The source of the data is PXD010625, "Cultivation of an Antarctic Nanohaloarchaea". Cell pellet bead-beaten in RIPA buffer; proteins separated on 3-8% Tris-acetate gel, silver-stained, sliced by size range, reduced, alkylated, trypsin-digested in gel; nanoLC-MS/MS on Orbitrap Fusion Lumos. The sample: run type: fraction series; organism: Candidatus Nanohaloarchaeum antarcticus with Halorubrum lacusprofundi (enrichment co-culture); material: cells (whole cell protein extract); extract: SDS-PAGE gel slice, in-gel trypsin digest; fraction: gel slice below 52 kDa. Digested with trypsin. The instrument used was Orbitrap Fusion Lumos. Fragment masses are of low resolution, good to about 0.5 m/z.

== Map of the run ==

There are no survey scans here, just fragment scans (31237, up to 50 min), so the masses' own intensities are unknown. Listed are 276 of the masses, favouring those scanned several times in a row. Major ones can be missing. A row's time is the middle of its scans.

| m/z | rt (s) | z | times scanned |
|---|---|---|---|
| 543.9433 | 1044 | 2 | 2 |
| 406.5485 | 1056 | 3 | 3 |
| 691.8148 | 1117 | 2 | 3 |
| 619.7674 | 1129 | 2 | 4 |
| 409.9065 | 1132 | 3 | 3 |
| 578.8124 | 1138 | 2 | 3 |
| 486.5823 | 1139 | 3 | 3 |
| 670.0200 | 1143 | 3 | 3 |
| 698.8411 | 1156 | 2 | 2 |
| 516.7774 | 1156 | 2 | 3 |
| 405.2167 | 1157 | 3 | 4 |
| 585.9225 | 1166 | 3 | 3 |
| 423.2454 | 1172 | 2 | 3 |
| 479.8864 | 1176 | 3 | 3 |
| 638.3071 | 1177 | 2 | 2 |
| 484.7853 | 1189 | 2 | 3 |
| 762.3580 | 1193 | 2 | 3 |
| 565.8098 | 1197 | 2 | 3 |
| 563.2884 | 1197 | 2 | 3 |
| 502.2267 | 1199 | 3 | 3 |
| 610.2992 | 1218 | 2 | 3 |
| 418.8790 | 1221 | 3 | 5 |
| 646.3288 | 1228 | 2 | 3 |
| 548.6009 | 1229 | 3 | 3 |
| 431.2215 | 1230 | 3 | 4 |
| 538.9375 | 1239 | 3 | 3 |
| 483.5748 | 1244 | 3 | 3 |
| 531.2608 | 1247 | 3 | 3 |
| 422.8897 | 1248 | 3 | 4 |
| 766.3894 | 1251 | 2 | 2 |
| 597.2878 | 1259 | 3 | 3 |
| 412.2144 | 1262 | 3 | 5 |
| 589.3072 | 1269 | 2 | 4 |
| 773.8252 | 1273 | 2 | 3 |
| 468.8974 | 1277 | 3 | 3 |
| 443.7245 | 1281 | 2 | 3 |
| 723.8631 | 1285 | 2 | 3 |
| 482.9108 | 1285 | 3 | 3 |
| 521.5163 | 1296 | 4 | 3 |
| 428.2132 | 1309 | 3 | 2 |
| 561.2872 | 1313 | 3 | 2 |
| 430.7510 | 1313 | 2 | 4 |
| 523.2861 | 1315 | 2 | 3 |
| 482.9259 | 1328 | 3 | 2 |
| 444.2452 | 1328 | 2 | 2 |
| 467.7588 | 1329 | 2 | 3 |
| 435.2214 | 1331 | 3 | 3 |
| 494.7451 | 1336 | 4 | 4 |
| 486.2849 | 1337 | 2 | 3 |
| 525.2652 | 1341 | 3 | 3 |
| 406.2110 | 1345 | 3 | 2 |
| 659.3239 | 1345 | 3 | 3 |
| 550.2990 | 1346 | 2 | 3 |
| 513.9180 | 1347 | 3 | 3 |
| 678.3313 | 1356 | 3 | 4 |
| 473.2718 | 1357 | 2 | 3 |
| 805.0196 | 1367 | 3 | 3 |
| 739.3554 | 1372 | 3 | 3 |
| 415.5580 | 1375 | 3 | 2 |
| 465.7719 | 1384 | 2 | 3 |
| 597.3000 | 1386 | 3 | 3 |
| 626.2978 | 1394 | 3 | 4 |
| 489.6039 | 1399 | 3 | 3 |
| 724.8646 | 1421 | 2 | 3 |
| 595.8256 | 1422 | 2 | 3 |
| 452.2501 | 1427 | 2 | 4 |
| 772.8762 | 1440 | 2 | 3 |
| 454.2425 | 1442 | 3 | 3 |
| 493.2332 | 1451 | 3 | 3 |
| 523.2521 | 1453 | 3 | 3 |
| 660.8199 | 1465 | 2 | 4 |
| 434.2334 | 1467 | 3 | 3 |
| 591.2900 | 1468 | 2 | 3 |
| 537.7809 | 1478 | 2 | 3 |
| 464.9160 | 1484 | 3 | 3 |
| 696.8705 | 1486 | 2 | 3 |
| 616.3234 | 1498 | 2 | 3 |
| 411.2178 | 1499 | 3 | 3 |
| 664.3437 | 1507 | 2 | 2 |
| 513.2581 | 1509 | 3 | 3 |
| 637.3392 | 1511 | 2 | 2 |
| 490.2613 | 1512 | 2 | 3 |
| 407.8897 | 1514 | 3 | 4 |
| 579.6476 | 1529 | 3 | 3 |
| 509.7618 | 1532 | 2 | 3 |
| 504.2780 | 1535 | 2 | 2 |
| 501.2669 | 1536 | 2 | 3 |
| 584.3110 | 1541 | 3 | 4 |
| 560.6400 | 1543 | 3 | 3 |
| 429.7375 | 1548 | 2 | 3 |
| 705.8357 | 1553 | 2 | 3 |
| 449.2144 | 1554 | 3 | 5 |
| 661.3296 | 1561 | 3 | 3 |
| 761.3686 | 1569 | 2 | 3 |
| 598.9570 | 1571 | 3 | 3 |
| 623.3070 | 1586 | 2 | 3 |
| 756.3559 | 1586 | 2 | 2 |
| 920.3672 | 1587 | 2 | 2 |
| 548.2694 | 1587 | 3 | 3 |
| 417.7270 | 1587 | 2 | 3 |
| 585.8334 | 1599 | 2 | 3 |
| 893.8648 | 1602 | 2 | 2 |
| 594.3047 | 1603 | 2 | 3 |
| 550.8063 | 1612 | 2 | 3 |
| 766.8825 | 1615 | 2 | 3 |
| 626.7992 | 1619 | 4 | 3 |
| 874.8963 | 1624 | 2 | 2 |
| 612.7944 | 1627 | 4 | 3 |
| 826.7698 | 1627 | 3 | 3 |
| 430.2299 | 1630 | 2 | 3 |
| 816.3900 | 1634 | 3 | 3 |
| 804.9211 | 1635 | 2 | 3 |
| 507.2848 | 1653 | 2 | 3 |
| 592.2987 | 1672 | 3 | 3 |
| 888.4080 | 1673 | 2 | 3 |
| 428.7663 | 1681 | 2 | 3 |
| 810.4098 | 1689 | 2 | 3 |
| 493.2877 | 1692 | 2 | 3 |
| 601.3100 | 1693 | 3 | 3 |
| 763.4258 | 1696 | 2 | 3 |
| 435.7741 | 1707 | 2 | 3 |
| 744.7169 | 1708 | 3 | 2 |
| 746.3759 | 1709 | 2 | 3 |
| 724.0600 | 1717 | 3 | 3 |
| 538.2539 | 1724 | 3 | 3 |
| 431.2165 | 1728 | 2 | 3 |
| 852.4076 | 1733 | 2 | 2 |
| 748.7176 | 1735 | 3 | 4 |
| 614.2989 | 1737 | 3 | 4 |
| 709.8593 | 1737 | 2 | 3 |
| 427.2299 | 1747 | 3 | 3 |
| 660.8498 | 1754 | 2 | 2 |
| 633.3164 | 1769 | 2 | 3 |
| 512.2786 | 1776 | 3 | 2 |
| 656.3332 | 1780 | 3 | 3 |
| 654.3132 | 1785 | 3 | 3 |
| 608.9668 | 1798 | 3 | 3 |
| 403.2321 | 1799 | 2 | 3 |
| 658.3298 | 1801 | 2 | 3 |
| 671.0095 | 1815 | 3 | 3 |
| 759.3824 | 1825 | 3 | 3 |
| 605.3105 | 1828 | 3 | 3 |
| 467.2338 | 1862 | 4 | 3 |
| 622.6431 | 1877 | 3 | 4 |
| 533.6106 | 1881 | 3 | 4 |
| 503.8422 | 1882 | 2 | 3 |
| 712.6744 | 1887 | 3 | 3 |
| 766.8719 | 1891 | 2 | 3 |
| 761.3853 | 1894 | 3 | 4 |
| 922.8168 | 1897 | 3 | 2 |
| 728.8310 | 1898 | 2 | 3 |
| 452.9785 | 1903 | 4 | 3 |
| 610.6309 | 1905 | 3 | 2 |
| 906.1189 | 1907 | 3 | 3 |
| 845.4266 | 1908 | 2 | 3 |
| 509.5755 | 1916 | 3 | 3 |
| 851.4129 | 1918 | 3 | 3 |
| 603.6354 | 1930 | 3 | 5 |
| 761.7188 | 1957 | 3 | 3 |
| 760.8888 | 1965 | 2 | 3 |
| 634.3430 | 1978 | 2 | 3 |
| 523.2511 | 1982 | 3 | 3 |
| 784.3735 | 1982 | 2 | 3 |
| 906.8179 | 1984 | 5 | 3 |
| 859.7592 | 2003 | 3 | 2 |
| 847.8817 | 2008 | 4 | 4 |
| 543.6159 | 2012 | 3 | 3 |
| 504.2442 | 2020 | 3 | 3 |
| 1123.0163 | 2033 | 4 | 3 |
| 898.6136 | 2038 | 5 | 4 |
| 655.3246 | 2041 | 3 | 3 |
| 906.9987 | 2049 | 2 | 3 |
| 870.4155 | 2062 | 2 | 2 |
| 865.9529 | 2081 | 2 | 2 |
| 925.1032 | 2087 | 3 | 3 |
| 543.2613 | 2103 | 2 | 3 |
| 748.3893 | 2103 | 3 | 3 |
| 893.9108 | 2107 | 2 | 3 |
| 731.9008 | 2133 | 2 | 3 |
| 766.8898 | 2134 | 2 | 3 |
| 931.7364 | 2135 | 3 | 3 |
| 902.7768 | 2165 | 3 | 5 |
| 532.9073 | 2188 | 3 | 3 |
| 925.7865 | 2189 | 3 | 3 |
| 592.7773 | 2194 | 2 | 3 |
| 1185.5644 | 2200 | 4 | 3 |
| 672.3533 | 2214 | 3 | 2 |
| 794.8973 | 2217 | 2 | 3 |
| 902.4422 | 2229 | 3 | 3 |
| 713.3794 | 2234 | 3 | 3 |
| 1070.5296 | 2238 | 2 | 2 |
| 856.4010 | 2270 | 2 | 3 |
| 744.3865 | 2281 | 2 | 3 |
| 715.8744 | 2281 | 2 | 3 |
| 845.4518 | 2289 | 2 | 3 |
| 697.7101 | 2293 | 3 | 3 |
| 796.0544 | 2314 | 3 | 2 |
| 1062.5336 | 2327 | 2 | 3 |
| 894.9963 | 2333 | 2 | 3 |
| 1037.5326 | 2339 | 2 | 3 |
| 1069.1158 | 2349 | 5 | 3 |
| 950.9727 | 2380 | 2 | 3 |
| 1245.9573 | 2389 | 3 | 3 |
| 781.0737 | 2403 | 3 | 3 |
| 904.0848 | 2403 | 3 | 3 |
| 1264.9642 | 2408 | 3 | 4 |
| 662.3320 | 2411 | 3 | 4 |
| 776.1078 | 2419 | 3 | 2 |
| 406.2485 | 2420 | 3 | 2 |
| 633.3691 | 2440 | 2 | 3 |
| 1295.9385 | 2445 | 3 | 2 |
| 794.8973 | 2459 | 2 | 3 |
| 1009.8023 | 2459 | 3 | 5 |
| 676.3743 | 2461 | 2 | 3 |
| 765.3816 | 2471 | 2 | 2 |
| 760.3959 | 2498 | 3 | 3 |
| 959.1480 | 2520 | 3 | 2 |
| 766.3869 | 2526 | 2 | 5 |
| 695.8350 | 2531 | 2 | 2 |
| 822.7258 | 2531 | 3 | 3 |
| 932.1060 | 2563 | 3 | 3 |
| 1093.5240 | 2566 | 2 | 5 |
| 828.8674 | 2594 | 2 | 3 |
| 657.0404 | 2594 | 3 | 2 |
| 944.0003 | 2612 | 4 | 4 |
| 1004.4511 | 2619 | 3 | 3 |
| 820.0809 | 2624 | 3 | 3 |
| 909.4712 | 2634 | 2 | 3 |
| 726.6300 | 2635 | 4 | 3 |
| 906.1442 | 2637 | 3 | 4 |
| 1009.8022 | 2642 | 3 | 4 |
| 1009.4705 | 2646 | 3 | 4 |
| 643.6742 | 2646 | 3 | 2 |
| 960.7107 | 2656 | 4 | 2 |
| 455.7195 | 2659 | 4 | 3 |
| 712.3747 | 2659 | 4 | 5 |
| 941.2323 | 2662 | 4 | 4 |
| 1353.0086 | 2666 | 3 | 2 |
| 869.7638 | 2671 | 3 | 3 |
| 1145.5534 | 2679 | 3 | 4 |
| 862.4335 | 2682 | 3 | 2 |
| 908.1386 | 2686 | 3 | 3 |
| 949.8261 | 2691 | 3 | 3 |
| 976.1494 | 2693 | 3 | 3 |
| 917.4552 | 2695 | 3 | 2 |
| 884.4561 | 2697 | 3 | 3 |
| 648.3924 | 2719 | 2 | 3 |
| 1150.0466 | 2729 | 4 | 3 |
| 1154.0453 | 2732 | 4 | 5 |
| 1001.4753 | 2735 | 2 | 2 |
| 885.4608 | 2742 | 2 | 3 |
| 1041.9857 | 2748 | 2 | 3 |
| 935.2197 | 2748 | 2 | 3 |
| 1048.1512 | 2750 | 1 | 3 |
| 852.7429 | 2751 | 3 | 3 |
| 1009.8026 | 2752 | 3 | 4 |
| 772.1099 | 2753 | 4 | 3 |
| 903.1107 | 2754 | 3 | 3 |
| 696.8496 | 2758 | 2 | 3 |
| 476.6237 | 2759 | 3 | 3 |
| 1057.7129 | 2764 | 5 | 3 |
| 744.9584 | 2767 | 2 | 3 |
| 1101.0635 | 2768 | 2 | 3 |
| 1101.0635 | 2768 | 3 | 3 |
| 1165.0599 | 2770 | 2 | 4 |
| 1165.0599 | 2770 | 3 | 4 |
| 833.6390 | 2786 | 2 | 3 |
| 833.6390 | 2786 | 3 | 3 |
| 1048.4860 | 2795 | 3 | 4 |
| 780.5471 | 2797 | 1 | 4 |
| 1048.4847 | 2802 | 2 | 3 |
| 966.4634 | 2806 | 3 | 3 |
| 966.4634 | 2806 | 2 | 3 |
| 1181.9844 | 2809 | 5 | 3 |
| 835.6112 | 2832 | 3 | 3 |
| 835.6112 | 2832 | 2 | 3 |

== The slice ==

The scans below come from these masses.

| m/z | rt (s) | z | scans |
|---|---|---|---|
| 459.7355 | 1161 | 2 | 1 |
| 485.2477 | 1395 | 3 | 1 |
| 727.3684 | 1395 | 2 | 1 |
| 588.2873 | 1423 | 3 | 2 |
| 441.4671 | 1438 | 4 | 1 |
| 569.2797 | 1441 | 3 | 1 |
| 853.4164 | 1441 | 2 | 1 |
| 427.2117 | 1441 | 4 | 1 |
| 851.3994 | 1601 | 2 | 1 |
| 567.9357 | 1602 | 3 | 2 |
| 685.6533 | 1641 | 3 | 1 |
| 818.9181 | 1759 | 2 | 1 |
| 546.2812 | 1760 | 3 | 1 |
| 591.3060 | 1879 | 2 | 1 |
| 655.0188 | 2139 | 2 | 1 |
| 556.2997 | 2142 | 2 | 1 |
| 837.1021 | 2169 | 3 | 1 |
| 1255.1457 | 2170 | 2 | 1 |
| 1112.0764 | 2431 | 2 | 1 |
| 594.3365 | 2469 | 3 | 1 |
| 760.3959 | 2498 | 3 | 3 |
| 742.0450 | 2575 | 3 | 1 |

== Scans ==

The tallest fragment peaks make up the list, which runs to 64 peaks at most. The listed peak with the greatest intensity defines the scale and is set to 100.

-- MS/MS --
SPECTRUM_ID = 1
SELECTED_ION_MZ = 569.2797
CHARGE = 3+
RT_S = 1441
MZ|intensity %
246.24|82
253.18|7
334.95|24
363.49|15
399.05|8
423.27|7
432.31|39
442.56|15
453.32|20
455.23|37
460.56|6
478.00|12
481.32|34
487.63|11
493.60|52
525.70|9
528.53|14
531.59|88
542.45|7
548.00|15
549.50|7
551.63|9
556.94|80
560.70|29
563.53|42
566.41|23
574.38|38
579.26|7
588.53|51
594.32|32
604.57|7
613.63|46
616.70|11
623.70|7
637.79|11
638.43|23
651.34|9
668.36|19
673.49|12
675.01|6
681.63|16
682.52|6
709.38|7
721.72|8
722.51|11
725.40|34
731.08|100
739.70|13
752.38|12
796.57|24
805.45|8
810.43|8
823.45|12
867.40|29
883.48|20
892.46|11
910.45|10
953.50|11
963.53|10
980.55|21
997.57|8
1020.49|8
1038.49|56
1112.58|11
Putative peptide: LDDHLGTASAGHVADAR
Probability: 0.99
Peaks accounted for: 246.24 = y2; 432.31 = y4; 668.36 = y6; 334.95 = y6^2; 725.40 = y7; 363.49 = y7^2; 796.57 = y8; 399.05 = y8^2; 883.48 = y9; 442.56 = y9^2; 478.00 = y10^2; 528.53 = y11^2; 1112.58 = y12; 556.94 = y12^2; 613.63 = y13^2; 739.70 = y15^2; 493.60 = y15^3; 481.32 = b4; 594.32 = b5; 651.34 = b6; 752.38 = b7; 823.45 = b8; 910.45 = b9; 1038.49 = b11; 588.53 = b12^2; 637.79 = b13^2; 673.49 = b14^2; 731.08 = b15^2; 548.00 = y12-H2O^2; 604.57 = y13-H2O^2; 805.45 = b8-H2O; 892.46 = b9-H2O; 963.53 = b10-H2O; 1020.49 = b11-H2O; 579.26 = b12-H2O^2; 453.32 = a4; 563.53 = parent-H2O^3

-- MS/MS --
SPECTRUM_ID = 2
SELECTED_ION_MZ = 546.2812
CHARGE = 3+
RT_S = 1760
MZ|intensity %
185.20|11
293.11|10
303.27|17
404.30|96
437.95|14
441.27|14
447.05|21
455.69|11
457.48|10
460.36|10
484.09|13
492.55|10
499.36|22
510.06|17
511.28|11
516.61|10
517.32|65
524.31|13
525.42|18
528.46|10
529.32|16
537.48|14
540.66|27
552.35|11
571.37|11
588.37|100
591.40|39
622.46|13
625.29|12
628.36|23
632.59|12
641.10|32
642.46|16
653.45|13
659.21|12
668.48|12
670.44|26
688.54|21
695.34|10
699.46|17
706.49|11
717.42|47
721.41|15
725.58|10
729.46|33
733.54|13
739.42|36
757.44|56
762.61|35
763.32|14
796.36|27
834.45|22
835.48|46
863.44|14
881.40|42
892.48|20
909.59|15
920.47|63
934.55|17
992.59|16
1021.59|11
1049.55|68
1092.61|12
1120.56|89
Putative peptide: GELRDVSYEAITAGR
Probability: 0.99
Peaks accounted for: 303.27 = y3; 404.30 = y4; 517.32 = y5; 588.37 = y6; 717.42 = y7; 591.40 = y11^2; 670.44 = b6; 757.44 = b7; 920.47 = b8; 1049.55 = b9; 525.42 = b9^2; 1120.56 = b10; 499.36 = y5-H2O; 863.44 = y8-NH3; 739.42 = b7-H2O; 571.37 = b5 or y6-NH3

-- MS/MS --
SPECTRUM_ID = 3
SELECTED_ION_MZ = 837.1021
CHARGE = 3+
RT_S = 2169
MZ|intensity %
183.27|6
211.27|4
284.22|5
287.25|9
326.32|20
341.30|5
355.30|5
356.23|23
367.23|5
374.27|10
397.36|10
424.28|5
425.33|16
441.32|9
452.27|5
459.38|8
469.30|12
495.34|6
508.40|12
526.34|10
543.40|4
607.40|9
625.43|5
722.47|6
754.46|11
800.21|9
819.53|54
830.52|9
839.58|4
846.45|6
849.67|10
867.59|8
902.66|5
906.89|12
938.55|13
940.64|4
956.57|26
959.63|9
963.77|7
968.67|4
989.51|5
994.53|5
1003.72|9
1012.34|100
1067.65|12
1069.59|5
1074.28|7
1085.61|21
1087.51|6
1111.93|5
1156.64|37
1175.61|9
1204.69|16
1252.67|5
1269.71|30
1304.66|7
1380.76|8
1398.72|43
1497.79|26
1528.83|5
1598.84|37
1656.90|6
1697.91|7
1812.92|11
Putative peptide: TGQSIPIDVTVELAEHPNIQGYK
Probability: 0.99
Peaks accounted for: 367.23 = y3; 495.34 = y4; 722.47 = y6; 819.53 = y7; 956.57 = y8; 1085.61 = y9; 543.40 = y9^2; 1156.64 = y10; 1269.71 = y11; 424.28 = y11^3; 1398.72 = y12; 1497.79 = y13; 1598.84 = y14; 800.21 = y14^2; 1697.91 = y15; 849.67 = y15^2; 1812.92 = y16; 906.89 = y16^2; 963.77 = y17^2; 1012.34 = y18^2; 1204.69 = y22^2; 287.25 = b3; 374.27 = b4; 938.55 = y8-H2O; 1067.65 = y9-H2O; 1252.67 = y11-NH3; 1380.76 = y12-H2O; 356.23 = b4-H2O; 469.30 = b5-H2O; 994.53 = b10-H2O; 459.38 = a5

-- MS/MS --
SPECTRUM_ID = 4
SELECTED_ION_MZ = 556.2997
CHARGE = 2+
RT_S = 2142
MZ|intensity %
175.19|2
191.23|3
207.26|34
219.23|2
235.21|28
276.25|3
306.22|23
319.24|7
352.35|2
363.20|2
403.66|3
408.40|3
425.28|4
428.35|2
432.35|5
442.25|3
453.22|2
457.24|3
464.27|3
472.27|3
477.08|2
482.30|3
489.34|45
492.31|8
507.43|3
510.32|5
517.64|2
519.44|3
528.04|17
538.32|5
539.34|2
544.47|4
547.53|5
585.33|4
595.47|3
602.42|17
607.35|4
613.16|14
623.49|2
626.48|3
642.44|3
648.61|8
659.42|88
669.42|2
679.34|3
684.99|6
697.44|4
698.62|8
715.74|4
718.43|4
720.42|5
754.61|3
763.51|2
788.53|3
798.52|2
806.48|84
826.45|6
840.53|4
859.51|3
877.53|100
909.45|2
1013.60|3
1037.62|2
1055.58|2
Putative peptide: SFAFGIGIGSR
Probability: 0.99
Peaks accounted for: 175.19 = y1; 319.24 = y3; 432.35 = y4; 489.34 = y5; 602.42 = y6; 659.42 = y7; 806.48 = y8; 877.53 = y9; 235.21 = b2; 306.22 = b3; 453.22 = b4; 510.32 = b5; 623.49 = b6; 472.27 = y5-NH3; 642.44 = y7-NH3; 788.53 = y8-H2O; 859.51 = y9-H2O; 492.31 = b5-H2O; 207.26 = a2; 425.28 = a4; 482.30 = a5

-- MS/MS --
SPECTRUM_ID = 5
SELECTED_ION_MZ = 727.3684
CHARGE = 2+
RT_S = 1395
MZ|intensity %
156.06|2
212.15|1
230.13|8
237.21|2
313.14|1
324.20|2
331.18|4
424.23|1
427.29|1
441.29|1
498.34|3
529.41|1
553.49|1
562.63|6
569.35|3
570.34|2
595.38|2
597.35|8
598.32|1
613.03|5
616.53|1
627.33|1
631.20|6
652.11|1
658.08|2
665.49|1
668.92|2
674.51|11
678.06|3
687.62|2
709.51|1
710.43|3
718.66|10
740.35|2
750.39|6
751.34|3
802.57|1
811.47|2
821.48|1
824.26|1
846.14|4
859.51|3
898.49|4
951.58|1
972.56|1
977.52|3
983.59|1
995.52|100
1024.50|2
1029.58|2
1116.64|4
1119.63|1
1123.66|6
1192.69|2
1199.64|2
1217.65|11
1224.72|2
Putative peptide: NDTKPSTISYATR
Probability: 0.99
Peaks accounted for: 597.35 = y5; 710.43 = y6; 898.49 = y8; 995.52 = y9; 498.34 = y9^2; 1123.66 = y10; 562.63 = y10^2; 1224.72 = y11; 613.03 = y11^2; 230.13 = b2; 331.18 = b3; 977.52 = y9-H2O; 718.66 = parent-H2O^2; 598.32 = y5 isotope

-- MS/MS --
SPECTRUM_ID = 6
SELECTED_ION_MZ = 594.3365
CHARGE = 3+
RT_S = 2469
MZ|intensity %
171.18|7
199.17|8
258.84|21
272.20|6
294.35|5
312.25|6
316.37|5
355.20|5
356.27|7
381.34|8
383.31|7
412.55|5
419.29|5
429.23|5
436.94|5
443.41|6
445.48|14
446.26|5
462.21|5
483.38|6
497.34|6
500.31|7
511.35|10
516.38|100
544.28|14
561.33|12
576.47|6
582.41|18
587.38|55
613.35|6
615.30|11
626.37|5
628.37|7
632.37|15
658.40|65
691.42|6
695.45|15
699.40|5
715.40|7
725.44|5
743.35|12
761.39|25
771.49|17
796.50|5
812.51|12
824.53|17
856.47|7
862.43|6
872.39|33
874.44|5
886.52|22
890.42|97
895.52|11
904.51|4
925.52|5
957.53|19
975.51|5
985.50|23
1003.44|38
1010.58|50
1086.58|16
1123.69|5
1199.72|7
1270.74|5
Putative peptide: VVLAQALEADLAAPFPR
Probability: 0.99
Peaks accounted for: 272.20 = y2; 419.29 = y3; 516.38 = y4; 258.84 = y4^2; 587.38 = y5; 658.40 = y6; 771.49 = y7; 886.52 = y8; 957.53 = y9; 1086.58 = y10; 544.28 = y10^2; 1199.72 = y11; 1270.74 = y12; 199.17 = b2; 312.25 = b3; 383.31 = b4; 511.35 = b5; 582.41 = b6; 695.45 = b7; 824.53 = b8; 895.52 = b9; 1010.58 = b10; 1123.69 = b11; 171.18 = a2; 483.38 = a5

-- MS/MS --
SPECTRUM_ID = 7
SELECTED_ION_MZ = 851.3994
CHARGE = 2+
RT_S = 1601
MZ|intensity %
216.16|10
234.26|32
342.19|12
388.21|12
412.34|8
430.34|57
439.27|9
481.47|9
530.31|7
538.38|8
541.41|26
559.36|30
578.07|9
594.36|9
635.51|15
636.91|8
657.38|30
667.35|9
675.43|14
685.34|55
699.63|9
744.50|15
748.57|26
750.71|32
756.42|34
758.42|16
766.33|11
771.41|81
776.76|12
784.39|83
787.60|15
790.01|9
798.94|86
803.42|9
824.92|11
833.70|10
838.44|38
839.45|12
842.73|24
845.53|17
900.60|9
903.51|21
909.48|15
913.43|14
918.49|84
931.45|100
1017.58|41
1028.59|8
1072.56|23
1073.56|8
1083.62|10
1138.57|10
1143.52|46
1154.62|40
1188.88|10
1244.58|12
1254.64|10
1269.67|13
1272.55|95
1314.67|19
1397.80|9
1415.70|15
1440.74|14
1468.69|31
Putative peptide: GASATC[Carbamidomethyl]HVFPDEPVSK
Probability: 0.99
Peaks accounted for: 234.26 = y2; 430.34 = y4; 559.36 = y5; 771.41 = y7; 918.49 = y8; 1017.58 = y9; 1154.62 = y10; 578.07 = y10^2; 1314.67 = y11; 1415.70 = y12; 787.60 = y14^2; 216.16 = b3; 388.21 = b5; 685.34 = b7; 784.39 = b8; 931.45 = b9; 1028.59 = b10; 1143.52 = b11; 1272.55 = b12; 636.91 = b12^2; 1468.69 = b14; 412.34 = y4-H2O; 541.41 = y5-H2O; 530.31 = b6-H2O; 667.35 = b7-H2O; 766.33 = b8-H2O; 913.43 = b9-H2O; 1254.64 = b12-H2O; 1244.58 = a12; 1440.74 = a14; 842.73 = parent-H2O^2

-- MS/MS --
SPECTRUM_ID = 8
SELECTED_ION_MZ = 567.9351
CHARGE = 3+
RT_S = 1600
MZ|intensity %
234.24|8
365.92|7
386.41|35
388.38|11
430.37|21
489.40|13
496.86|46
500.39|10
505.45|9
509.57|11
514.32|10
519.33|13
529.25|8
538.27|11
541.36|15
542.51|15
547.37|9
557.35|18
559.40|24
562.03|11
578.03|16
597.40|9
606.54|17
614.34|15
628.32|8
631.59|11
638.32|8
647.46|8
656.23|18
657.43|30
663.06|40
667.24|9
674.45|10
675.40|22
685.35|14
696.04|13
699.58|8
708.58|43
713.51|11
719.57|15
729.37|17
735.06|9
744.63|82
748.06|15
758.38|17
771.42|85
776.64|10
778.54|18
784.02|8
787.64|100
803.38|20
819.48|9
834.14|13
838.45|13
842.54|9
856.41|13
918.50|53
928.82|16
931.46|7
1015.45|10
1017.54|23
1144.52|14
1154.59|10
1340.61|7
Same neutral mass as scan 7, in a different charge state and at about the same time. Shared peaks include that scan's y4, y5, y7, y8, y9, y10, y10^2 and y14^2.
Putative peptide: GASATC[Carbamidomethyl]HVFPDEPVSK
Probability: 0.99
Peaks accounted for: 234.24 = y2; 430.37 = y4; 559.40 = y5; 674.45 = y6; 771.42 = y7; 386.41 = y7^2; 918.50 = y8; 1017.54 = y9; 509.57 = y9^2; 1154.59 = y10; 578.03 = y10^2; 708.58 = y12^2; 787.64 = y14^2; 931.46 = b9; 541.36 = y5-H2O; 500.39 = y9-H2O^2; 699.58 = y12-H2O^2; 667.24 = b7-H2O; 685.35 = b7 or b13^2; 735.06 = b14^2 or y13-H2O^2; 778.54 = b15^2 or y14-H2O^2; 562.03 = parent-H2O^3

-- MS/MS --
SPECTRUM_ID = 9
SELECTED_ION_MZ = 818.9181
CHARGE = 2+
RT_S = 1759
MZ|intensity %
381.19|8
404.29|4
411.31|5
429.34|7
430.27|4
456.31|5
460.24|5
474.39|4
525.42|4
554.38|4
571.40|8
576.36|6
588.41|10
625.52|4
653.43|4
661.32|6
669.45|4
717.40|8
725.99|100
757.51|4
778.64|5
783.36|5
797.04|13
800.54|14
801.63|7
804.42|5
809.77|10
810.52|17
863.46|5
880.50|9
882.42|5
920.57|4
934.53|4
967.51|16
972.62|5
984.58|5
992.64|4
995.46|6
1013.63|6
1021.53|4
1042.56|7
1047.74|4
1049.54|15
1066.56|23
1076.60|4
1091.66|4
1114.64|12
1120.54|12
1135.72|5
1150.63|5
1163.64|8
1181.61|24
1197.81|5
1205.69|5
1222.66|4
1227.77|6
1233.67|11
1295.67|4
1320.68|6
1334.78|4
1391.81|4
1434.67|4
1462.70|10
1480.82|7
Same neutral mass as scan 2, at another charge and at about the same time. Shared peaks include scan 2's b7, b8, b9, b10, y4, y6 and y7.
Putative peptide: GELRDVSYEAITAGR
Probability: 0.99
Peaks accounted for: 404.29 = y4; 588.41 = y6; 717.40 = y7; 880.50 = y8; 967.51 = y9; 1066.56 = y10; 1181.61 = y11; 669.45 = y12^2; 725.99 = y13^2; 456.31 = b4; 757.51 = b7; 920.57 = b8; 1049.54 = b9; 1120.54 = b10; 1233.67 = b11; 1334.78 = b12; 1462.70 = b14; 863.46 = y8-NH3; 1163.64 = y11-H2O; 1320.68 = y12-NH3; 554.38 = b5-NH3; 653.43 = b6-NH3; 1021.53 = a9; 1205.69 = a11; 809.77 = parent-H2O^2

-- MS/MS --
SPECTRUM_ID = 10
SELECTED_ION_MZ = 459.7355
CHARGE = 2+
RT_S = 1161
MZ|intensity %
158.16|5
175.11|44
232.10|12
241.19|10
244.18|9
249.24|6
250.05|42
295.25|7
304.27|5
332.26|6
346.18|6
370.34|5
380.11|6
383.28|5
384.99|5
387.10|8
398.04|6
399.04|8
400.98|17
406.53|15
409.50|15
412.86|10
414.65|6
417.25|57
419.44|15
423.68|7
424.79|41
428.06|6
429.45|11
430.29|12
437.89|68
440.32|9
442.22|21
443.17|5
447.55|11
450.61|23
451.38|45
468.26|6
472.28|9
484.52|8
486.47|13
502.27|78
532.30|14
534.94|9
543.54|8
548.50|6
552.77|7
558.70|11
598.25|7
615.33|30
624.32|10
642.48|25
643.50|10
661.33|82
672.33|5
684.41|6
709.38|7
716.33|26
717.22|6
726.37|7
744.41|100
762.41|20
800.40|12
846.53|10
Putative peptide: TREDLER
Probability: 0.99
Peaks accounted for: 175.11 = y1; 304.27 = y2; 417.25 = y3; 532.30 = y4; 661.33 = y5; 409.50 = y6^2; 387.10 = b3; 502.27 = b4; 615.33 = b5; 744.41 = b6; 158.16 = y1-NH3; 800.40 = y6-NH3; 241.19 = b2-NH3; 598.25 = b5-NH3; 726.37 = b6-H2O; 716.33 = a6; 450.61 = parent-H2O^2

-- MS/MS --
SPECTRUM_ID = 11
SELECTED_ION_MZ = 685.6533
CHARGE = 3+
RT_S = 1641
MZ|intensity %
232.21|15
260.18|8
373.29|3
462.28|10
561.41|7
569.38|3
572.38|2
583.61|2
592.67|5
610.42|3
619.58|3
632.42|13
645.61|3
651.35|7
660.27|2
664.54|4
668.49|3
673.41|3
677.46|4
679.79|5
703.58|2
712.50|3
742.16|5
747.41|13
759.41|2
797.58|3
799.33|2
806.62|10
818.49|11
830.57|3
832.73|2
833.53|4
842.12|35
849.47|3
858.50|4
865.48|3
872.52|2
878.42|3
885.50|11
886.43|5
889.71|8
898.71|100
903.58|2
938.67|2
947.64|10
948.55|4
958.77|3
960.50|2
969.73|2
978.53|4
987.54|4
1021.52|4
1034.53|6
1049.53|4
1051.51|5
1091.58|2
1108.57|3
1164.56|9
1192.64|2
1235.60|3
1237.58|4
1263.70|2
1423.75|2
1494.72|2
Putative peptide: C[Carbamidomethyl]VLAEREYSEADAVSAER
Probability: 0.99
Peaks accounted for: 462.28 = y4; 561.41 = y5; 632.42 = y6; 747.41 = y7; 818.49 = y8; 947.64 = y9; 1034.53 = y10; 742.16 = y13^2; 806.62 = y14^2; 842.12 = y15^2; 898.71 = y16^2; 260.18 = b2; 373.29 = b3; 858.50 = b7; 1021.52 = b8; 1108.57 = b9; 1237.58 = b10; 619.58 = b10^2; 1423.75 = b12; 1494.72 = b13; 889.71 = y16-H2O^2; 1091.58 = b9-NH3; 232.21 = a2; 948.55 = y9 isotope

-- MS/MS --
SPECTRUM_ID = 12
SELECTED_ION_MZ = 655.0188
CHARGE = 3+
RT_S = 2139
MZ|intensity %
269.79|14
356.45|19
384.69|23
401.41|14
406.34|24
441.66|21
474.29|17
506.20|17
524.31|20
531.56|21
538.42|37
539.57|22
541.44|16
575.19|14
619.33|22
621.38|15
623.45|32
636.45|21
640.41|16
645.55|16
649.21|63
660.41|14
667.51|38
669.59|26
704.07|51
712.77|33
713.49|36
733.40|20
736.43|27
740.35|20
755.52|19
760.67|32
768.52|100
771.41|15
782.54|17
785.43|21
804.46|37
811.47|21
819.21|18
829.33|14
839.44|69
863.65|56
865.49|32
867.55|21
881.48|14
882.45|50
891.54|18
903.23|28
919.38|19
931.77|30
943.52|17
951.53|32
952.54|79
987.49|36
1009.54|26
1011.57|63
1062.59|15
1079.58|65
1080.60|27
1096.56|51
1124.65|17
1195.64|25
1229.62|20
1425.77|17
Putative peptide: AKQAPASAKGQGLSELYSR at M+1
Probability: 0.75
Peaks accounted for: 538.42 = y4; 269.79 = y4^2; 667.51 = y5; 867.55 = y7; 619.33 = y11^2; 782.54 = y15^2; 882.45 = y17^2; 712.77 = b15^2; 736.43 = y6-H2O; 636.45 = b7-H2O; 704.07 = b15-H2O^2

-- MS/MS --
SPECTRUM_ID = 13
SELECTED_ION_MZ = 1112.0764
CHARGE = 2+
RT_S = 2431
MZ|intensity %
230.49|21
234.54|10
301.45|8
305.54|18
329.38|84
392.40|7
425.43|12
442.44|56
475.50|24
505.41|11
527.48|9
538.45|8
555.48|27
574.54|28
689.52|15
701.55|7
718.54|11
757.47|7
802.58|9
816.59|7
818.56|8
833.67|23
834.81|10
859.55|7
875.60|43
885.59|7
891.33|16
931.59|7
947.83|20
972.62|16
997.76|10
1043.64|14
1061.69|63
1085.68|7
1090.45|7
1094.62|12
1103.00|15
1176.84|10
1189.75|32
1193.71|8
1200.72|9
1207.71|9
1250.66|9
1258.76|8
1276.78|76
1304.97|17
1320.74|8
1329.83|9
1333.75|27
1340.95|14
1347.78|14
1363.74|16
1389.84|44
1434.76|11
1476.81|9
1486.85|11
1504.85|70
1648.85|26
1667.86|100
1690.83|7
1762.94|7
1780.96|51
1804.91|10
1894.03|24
Putative peptide: NDVLLYDISKWGEDVGIASK at M+1
Probability: 0.99
Peaks accounted for: 234.54 = y2; 305.54 = y3; 475.50 = y5; 574.54 = y6; 689.52 = y7; 818.56 = y8; 875.60 = y9; 1061.69 = y10; 1189.75 = y11; 1276.78 = y12; 1389.84 = y13; 1504.85 = y14; 1667.86 = y15; 1780.96 = y16; 891.33 = y16^2; 1894.03 = y17; 947.83 = y17^2; 329.38 = b3; 442.44 = b4; 555.48 = b5; 718.54 = b6; 833.67 = b7; 1347.78 = b11; 1648.85 = b14; 1804.91 = b16; 1043.64 = y10-H2O; 1258.76 = y12-H2O; 1486.85 = y14-H2O; 1762.94 = y16-H2O; 425.43 = b4-NH3; 538.45 = b5-NH3; 701.55 = b6-NH3; 816.59 = b7-NH3; 1329.83 = b11-H2O; 301.45 = a3; 527.48 = a5; 1103.00 = parent-H2O^2

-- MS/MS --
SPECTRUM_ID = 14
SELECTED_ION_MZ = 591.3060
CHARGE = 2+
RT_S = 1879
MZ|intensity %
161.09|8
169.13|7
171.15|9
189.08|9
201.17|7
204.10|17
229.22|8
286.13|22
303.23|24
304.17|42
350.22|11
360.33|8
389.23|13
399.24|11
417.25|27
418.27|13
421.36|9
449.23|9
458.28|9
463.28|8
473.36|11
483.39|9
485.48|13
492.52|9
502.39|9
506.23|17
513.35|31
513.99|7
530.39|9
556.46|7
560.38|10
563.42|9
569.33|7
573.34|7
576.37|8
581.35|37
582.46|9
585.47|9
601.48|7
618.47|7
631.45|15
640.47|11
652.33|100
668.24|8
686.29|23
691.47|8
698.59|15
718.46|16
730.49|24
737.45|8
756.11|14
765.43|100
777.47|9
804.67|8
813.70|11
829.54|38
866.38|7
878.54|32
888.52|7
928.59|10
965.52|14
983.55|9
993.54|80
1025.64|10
Putative peptide: no peptide assigned

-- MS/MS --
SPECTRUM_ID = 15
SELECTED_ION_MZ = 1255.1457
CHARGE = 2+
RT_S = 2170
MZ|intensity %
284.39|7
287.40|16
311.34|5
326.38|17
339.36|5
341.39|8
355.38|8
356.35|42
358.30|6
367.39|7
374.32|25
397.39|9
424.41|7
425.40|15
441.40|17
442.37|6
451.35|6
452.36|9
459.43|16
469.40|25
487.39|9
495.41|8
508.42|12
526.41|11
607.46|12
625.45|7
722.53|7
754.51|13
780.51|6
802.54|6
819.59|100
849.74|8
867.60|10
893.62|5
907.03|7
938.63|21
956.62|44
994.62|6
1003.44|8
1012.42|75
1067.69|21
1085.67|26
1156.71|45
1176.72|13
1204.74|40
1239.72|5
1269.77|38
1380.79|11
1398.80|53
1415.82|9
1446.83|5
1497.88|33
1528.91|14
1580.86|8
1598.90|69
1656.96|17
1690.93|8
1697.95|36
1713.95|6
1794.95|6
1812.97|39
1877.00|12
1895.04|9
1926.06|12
The same neutral mass as scan 3, in a different charge state and at about the same time. Recurring here: scan 3's y13, y14, y15, y15^2, y16, y16^2, y18^2 and y22^2.
Putative peptide: TGQSIPIDVTVELAEHPNIQGYK
Probability: 0.99
Peaks accounted for: 367.39 = y3; 495.41 = y4; 722.53 = y6; 819.59 = y7; 956.62 = y8; 1085.67 = y9; 1156.71 = y10; 1269.77 = y11; 1398.80 = y12; 1497.88 = y13; 1598.90 = y14; 1697.95 = y15; 849.74 = y15^2; 1812.97 = y16; 907.03 = y16^2; 1926.06 = y17; 1012.42 = y18^2; 1204.74 = y22^2; 287.40 = b3; 374.32 = b4; 487.39 = b5; 1690.93 = b16; 802.54 = y7-NH3; 938.63 = y8-H2O; 1067.69 = y9-H2O; 1380.79 = y12-H2O; 1580.86 = y14-H2O; 1794.95 = y16-H2O; 356.35 = b4-H2O; 469.40 = b5-H2O; 893.62 = b9-H2O; 994.62 = b10-H2O; 459.43 = a5

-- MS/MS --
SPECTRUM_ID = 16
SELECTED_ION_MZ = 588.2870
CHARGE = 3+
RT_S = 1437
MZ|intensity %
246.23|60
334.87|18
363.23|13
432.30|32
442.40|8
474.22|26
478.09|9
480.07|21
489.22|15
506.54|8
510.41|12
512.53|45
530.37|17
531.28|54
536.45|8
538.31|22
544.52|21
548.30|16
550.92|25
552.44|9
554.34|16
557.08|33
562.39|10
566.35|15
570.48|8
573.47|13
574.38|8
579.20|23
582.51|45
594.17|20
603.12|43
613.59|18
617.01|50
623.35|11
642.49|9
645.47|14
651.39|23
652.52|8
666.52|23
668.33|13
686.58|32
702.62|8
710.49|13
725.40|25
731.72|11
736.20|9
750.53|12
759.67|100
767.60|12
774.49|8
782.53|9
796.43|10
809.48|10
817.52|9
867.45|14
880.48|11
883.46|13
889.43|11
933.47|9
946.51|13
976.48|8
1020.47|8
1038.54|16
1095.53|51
Relative to scan 1, the neutral mass is about 57.02 Da heavier. Shared peaks include scan 1's y7, y7^2, y8, y9, y9^2, y10^2, y12^2 and y13^2. Moved by the same mass: scan 1's b4 to 538.31, b5 to 651.39, b7 to 809.48, b8 to 880.48, b11 to 1095.53.
Putative peptide: LDDH[Carbamidomethyl]LGTASAGHVADAR
Probability: 0.75
Runners-up: LDD[Carbamidomethyl]HLGTASAGHVADAR 0.05; [Carbamidomethyl]-LDDHLGTASAGHVADAR 0.05
Same sequence; the site is what is uncertain.
Peaks accounted for (top candidate): 246.23 = y2; 432.30 = y4; 531.28 = y5; 668.33 = y6; 334.87 = y6^2; 725.40 = y7; 363.23 = y7^2; 796.43 = y8; 883.46 = y9; 442.40 = y9^2; 478.09 = y10^2; 557.08 = y12^2; 613.59 = y13^2; 710.49 = y14^2; 512.53 = y15^3; 538.31 = b4; 651.39 = b5; 809.48 = b7; 880.48 = b8; 1038.54 = b10; 1095.53 = b11; 617.01 = b12^2; 666.52 = b13^2; 759.67 = b15^2; 750.53 = b15-H2O^2; 623.35 = a5; 582.51 = parent-H2O^3; 652.52 = b5 isotope

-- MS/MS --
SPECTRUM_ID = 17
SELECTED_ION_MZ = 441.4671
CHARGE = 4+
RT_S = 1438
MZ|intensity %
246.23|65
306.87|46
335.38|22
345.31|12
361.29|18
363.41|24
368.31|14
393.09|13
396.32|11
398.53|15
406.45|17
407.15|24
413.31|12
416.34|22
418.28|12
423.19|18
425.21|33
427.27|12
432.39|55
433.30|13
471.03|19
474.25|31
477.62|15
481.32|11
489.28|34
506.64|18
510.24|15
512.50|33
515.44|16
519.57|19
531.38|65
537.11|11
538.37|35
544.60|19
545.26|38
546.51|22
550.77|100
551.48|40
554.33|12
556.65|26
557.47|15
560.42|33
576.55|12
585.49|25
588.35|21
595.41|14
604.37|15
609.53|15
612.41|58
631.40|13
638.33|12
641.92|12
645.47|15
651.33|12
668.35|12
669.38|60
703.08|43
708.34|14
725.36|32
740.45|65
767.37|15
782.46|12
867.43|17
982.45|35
Putative peptide: no confident match

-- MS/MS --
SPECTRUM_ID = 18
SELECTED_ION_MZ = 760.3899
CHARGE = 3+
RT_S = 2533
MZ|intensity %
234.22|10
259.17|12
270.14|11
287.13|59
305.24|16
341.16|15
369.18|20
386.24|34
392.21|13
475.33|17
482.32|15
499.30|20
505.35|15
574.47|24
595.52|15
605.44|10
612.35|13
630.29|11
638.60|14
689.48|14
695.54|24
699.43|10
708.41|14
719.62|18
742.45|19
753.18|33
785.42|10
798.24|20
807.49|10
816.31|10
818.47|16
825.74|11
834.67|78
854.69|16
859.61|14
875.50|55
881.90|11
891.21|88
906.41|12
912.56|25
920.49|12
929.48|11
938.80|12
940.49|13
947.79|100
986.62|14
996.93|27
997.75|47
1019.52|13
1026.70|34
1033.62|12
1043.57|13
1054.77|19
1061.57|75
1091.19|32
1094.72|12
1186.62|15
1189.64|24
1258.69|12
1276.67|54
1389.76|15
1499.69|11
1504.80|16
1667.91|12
Putative peptide: ND[Carbamidomethyl]VLLYDISKWGEDVGIASK
Probability: 0.60
Runners-up: [Carbamidomethyl]-NDVLLYDISKWGEDVGIASK 0.20
Same sequence; the site is what is uncertain.
Peaks accounted for (top candidate): 234.22 = y2; 305.24 = y3; 475.33 = y5; 574.47 = y6; 689.48 = y7; 818.47 = y8; 875.50 = y9; 1061.57 = y10; 1189.64 = y11; 595.52 = y11^2; 1276.67 = y12; 1389.76 = y13; 695.54 = y13^2; 1504.80 = y14; 753.18 = y14^2; 1667.91 = y15; 834.67 = y15^2; 891.21 = y16^2; 947.79 = y17^2; 996.93 = y18^2; 287.13 = b2; 386.24 = b3; 499.30 = b4; 612.35 = b5; 1043.57 = y10-H2O; 1258.69 = y12-H2O; 270.14 = b2-NH3; 369.18 = b3-NH3; 482.32 = b4-NH3; 259.17 = a2

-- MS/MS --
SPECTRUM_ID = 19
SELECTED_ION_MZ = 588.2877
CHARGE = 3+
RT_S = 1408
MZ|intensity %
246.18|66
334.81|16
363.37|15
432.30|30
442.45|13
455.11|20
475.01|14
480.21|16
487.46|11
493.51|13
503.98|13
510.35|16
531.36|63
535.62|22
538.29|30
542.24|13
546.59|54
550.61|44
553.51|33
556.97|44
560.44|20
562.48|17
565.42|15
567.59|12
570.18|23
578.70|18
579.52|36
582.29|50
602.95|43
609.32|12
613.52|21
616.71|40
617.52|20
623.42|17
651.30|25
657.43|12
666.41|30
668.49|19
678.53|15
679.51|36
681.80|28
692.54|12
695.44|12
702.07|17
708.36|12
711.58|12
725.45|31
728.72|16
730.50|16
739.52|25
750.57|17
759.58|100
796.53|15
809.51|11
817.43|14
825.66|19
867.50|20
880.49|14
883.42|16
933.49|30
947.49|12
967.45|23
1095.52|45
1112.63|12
Putative peptide: LD[Carbamidomethyl]DHLGTASAGHVADAR
Probability: 0.40
Runners-up: [Carbamidomethyl]-LDDHLGTASAGHVADAR 0.15; LDD[Carbamidomethyl]HLGTASAGHVADAR 0.10
Same sequence; the site is what is uncertain.
Peaks accounted for (top candidate): 246.18 = y2; 432.30 = y4; 531.36 = y5; 668.49 = y6; 334.81 = y6^2; 725.45 = y7; 363.37 = y7^2; 796.53 = y8; 883.42 = y9; 442.45 = y9^2; 1112.63 = y12; 556.97 = y12^2; 613.52 = y13^2; 681.80 = y14^2; 739.52 = y15^2; 825.66 = y16^2; 550.61 = y16^3; 538.29 = b4; 651.30 = b5; 708.36 = b6; 809.51 = b7; 880.49 = b8; 967.45 = b9; 1095.52 = b11; 616.71 = b12^2; 666.41 = b13^2; 702.07 = b14^2; 759.58 = b15^2; 657.43 = b13-H2O^2; 750.57 = b15-H2O^2; 582.29 = parent-H2O^3

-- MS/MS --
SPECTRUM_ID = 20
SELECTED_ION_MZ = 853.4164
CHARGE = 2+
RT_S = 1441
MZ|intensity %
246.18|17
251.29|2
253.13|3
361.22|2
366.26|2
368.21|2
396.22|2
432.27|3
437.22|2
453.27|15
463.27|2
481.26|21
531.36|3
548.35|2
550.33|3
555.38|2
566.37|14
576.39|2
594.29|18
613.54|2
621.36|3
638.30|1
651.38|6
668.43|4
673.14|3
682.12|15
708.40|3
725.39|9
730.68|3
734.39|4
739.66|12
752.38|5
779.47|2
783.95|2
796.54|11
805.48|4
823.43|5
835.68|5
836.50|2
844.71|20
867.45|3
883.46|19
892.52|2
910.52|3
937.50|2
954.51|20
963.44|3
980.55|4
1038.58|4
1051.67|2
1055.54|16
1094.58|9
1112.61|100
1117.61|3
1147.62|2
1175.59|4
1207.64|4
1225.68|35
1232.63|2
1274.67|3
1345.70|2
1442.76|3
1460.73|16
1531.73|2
The same neutral mass as scan 1, in a different charge state and at about the same time. The peaks in common include scan 1's y4, y6, y7, y8, y9, y12, y13^2 and y15^2.
Putative peptide: LDDHLGTASAGHVADAR
Probability: 0.99
Peaks accounted for: 246.18 = y2; 361.22 = y3; 432.27 = y4; 531.36 = y5; 668.43 = y6; 725.39 = y7; 796.54 = y8; 883.46 = y9; 954.51 = y10; 1055.54 = y11; 1112.61 = y12; 1225.68 = y13; 613.54 = y13^2; 682.12 = y14^2; 739.66 = y15^2; 481.26 = b4; 594.29 = b5; 752.38 = b7; 823.43 = b8; 910.52 = b9; 1175.59 = b12; 1274.67 = b13; 1460.73 = b15; 1531.73 = b16; 708.40 = y7-NH3; 779.47 = y8-NH3; 937.50 = y10-NH3; 1094.58 = y12-H2O; 1207.64 = y13-H2O; 463.27 = b4-H2O; 576.39 = b5-H2O; 734.39 = b7-H2O; 805.48 = b8-H2O; 892.52 = b9-H2O; 963.44 = b10-H2O; 1442.76 = b15-H2O; 453.27 = a4; 566.37 = a5; 1147.62 = a12; 844.71 = parent-H2O^2

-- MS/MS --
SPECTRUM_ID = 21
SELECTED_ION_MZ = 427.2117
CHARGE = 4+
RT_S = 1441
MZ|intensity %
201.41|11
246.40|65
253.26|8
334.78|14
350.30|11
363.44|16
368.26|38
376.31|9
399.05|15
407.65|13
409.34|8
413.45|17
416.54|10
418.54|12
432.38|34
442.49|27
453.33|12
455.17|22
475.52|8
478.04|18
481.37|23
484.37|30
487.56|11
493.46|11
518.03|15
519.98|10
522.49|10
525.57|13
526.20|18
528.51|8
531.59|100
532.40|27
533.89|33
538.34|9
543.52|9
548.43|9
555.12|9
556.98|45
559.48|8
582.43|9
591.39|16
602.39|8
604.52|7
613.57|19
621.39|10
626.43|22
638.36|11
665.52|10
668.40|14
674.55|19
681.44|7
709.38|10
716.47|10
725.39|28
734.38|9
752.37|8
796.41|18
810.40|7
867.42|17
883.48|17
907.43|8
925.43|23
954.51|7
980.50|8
Same neutral mass as scan 1, at another charge and at about the same time. Shared peaks include that scan's y8, y8^2, y9, y9^2, y10^2, y11^2, y12^2 and y13^2.
Putative peptide: LDDHLGTASAGHVADAR
Probability: 0.99
Peaks accounted for: 246.40 = y2; 432.38 = y4; 531.59 = y5; 668.40 = y6; 725.39 = y7; 363.44 = y7^2; 796.41 = y8; 399.05 = y8^2; 883.48 = y9; 442.49 = y9^2; 954.51 = y10; 478.04 = y10^2; 528.51 = y11^2; 556.98 = y12^2; 613.57 = y13^2; 409.34 = y13^3; 481.37 = b4; 752.37 = b7; 604.52 = y13-H2O^2; 532.40 = y5 isotope

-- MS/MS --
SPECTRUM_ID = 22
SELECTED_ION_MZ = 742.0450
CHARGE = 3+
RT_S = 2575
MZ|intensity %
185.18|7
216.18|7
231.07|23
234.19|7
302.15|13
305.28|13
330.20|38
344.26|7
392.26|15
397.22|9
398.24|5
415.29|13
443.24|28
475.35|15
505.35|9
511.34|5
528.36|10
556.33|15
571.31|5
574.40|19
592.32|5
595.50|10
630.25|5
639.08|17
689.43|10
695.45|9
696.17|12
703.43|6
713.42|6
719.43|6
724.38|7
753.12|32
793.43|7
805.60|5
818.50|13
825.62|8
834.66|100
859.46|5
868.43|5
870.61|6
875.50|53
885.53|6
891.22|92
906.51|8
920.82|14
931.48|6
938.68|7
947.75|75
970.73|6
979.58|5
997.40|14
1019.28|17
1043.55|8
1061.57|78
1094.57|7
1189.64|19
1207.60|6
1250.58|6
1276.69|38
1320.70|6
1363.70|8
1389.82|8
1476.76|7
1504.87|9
Putative peptide: N[Deamidated]DVLLYDISKWGEDVGIASK at M+1
Probability: 0.90
Peaks accounted for: 234.19 = y2; 305.28 = y3; 475.35 = y5; 574.40 = y6; 689.43 = y7; 818.50 = y8; 875.50 = y9; 1061.57 = y10; 1189.64 = y11; 595.50 = y11^2; 397.22 = y11^3; 1276.69 = y12; 639.08 = y12^2; 1389.82 = y13; 695.45 = y13^2; 1504.87 = y14; 753.12 = y14^2; 834.66 = y15^2; 891.22 = y16^2; 947.75 = y17^2; 997.40 = y18^2; 231.07 = b2; 330.20 = b3; 443.24 = b4; 556.33 = b5; 719.43 = b6; 216.18 = y2-H2O; 1043.55 = y10-H2O; 938.68 = y17-H2O^2; 302.15 = a3; 415.29 = a4; 528.36 = a5; 825.62 = b14^2 or y15-H2O^2

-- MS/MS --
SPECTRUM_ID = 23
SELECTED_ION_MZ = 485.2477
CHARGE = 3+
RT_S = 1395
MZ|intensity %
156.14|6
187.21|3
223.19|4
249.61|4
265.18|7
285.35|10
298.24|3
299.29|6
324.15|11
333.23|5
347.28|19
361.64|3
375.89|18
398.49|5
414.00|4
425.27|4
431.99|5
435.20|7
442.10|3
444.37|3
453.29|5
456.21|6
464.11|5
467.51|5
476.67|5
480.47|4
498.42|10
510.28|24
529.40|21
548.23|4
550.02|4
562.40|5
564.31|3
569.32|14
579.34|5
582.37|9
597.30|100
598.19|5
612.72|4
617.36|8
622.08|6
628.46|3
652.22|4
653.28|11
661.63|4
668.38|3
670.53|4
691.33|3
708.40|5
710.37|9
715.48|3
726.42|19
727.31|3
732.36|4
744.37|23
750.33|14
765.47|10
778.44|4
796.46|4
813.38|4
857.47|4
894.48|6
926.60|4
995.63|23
Same neutral mass as scan 5, in a different charge state and at about the same time. Recurring here: that scan's y5, y6, y9, y9^2 and y10^2.
Putative peptide: NDTKPSTISYATR
Probability: 0.99
Peaks accounted for: 347.28 = y3; 510.28 = y4; 597.30 = y5; 710.37 = y6; 995.63 = y9; 498.42 = y9^2; 562.40 = y10^2; 670.53 = y12^2; 744.37 = b7; 857.47 = b8; 579.34 = y5-H2O; 726.42 = b7-H2O; 598.19 = y5 isotope

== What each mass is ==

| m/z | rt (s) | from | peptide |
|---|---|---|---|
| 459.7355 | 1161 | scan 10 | TREDLER |
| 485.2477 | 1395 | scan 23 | NDTKPSTISYATR |
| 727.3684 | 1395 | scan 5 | NDTKPSTISYATR |
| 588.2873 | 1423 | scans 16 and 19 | LDDH[Carbamidomethyl]LGTASAGHVADAR (site uncertain) |
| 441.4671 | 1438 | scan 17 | unlabelled |
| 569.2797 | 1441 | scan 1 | LDDHLGTASAGHVADAR |
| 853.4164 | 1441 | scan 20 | LDDHLGTASAGHVADAR |
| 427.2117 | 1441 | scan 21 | LDDHLGTASAGHVADAR |
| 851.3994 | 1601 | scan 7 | GASATC[Carbamidomethyl]HVFPDEPVSK |
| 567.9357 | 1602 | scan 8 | GASATC[Carbamidomethyl]HVFPDEPVSK |
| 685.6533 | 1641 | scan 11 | C[Carbamidomethyl]VLAEREYSEADAVSAER |
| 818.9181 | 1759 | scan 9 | GELRDVSYEAITAGR |
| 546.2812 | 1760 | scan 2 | GELRDVSYEAITAGR |
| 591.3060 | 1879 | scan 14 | unlabelled |
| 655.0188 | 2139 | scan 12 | AKQAPASAKGQGLSELYSR at M+1 (uncertain) |
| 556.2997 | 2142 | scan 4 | SFAFGIGIGSR |
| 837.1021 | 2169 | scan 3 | TGQSIPIDVTVELAEHPNIQGYK |
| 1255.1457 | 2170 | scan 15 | TGQSIPIDVTVELAEHPNIQGYK |
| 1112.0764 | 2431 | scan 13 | NDVLLYDISKWGEDVGIASK at M+1 |
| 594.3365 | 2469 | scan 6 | VVLAQALEADLAAPFPR |
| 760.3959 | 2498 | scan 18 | ND[Carbamidomethyl]VLLYDISKWGEDVGIASK (site uncertain) |
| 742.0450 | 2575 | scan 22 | N[Deamidated]DVLLYDISKWGEDVGIASK at M+1 |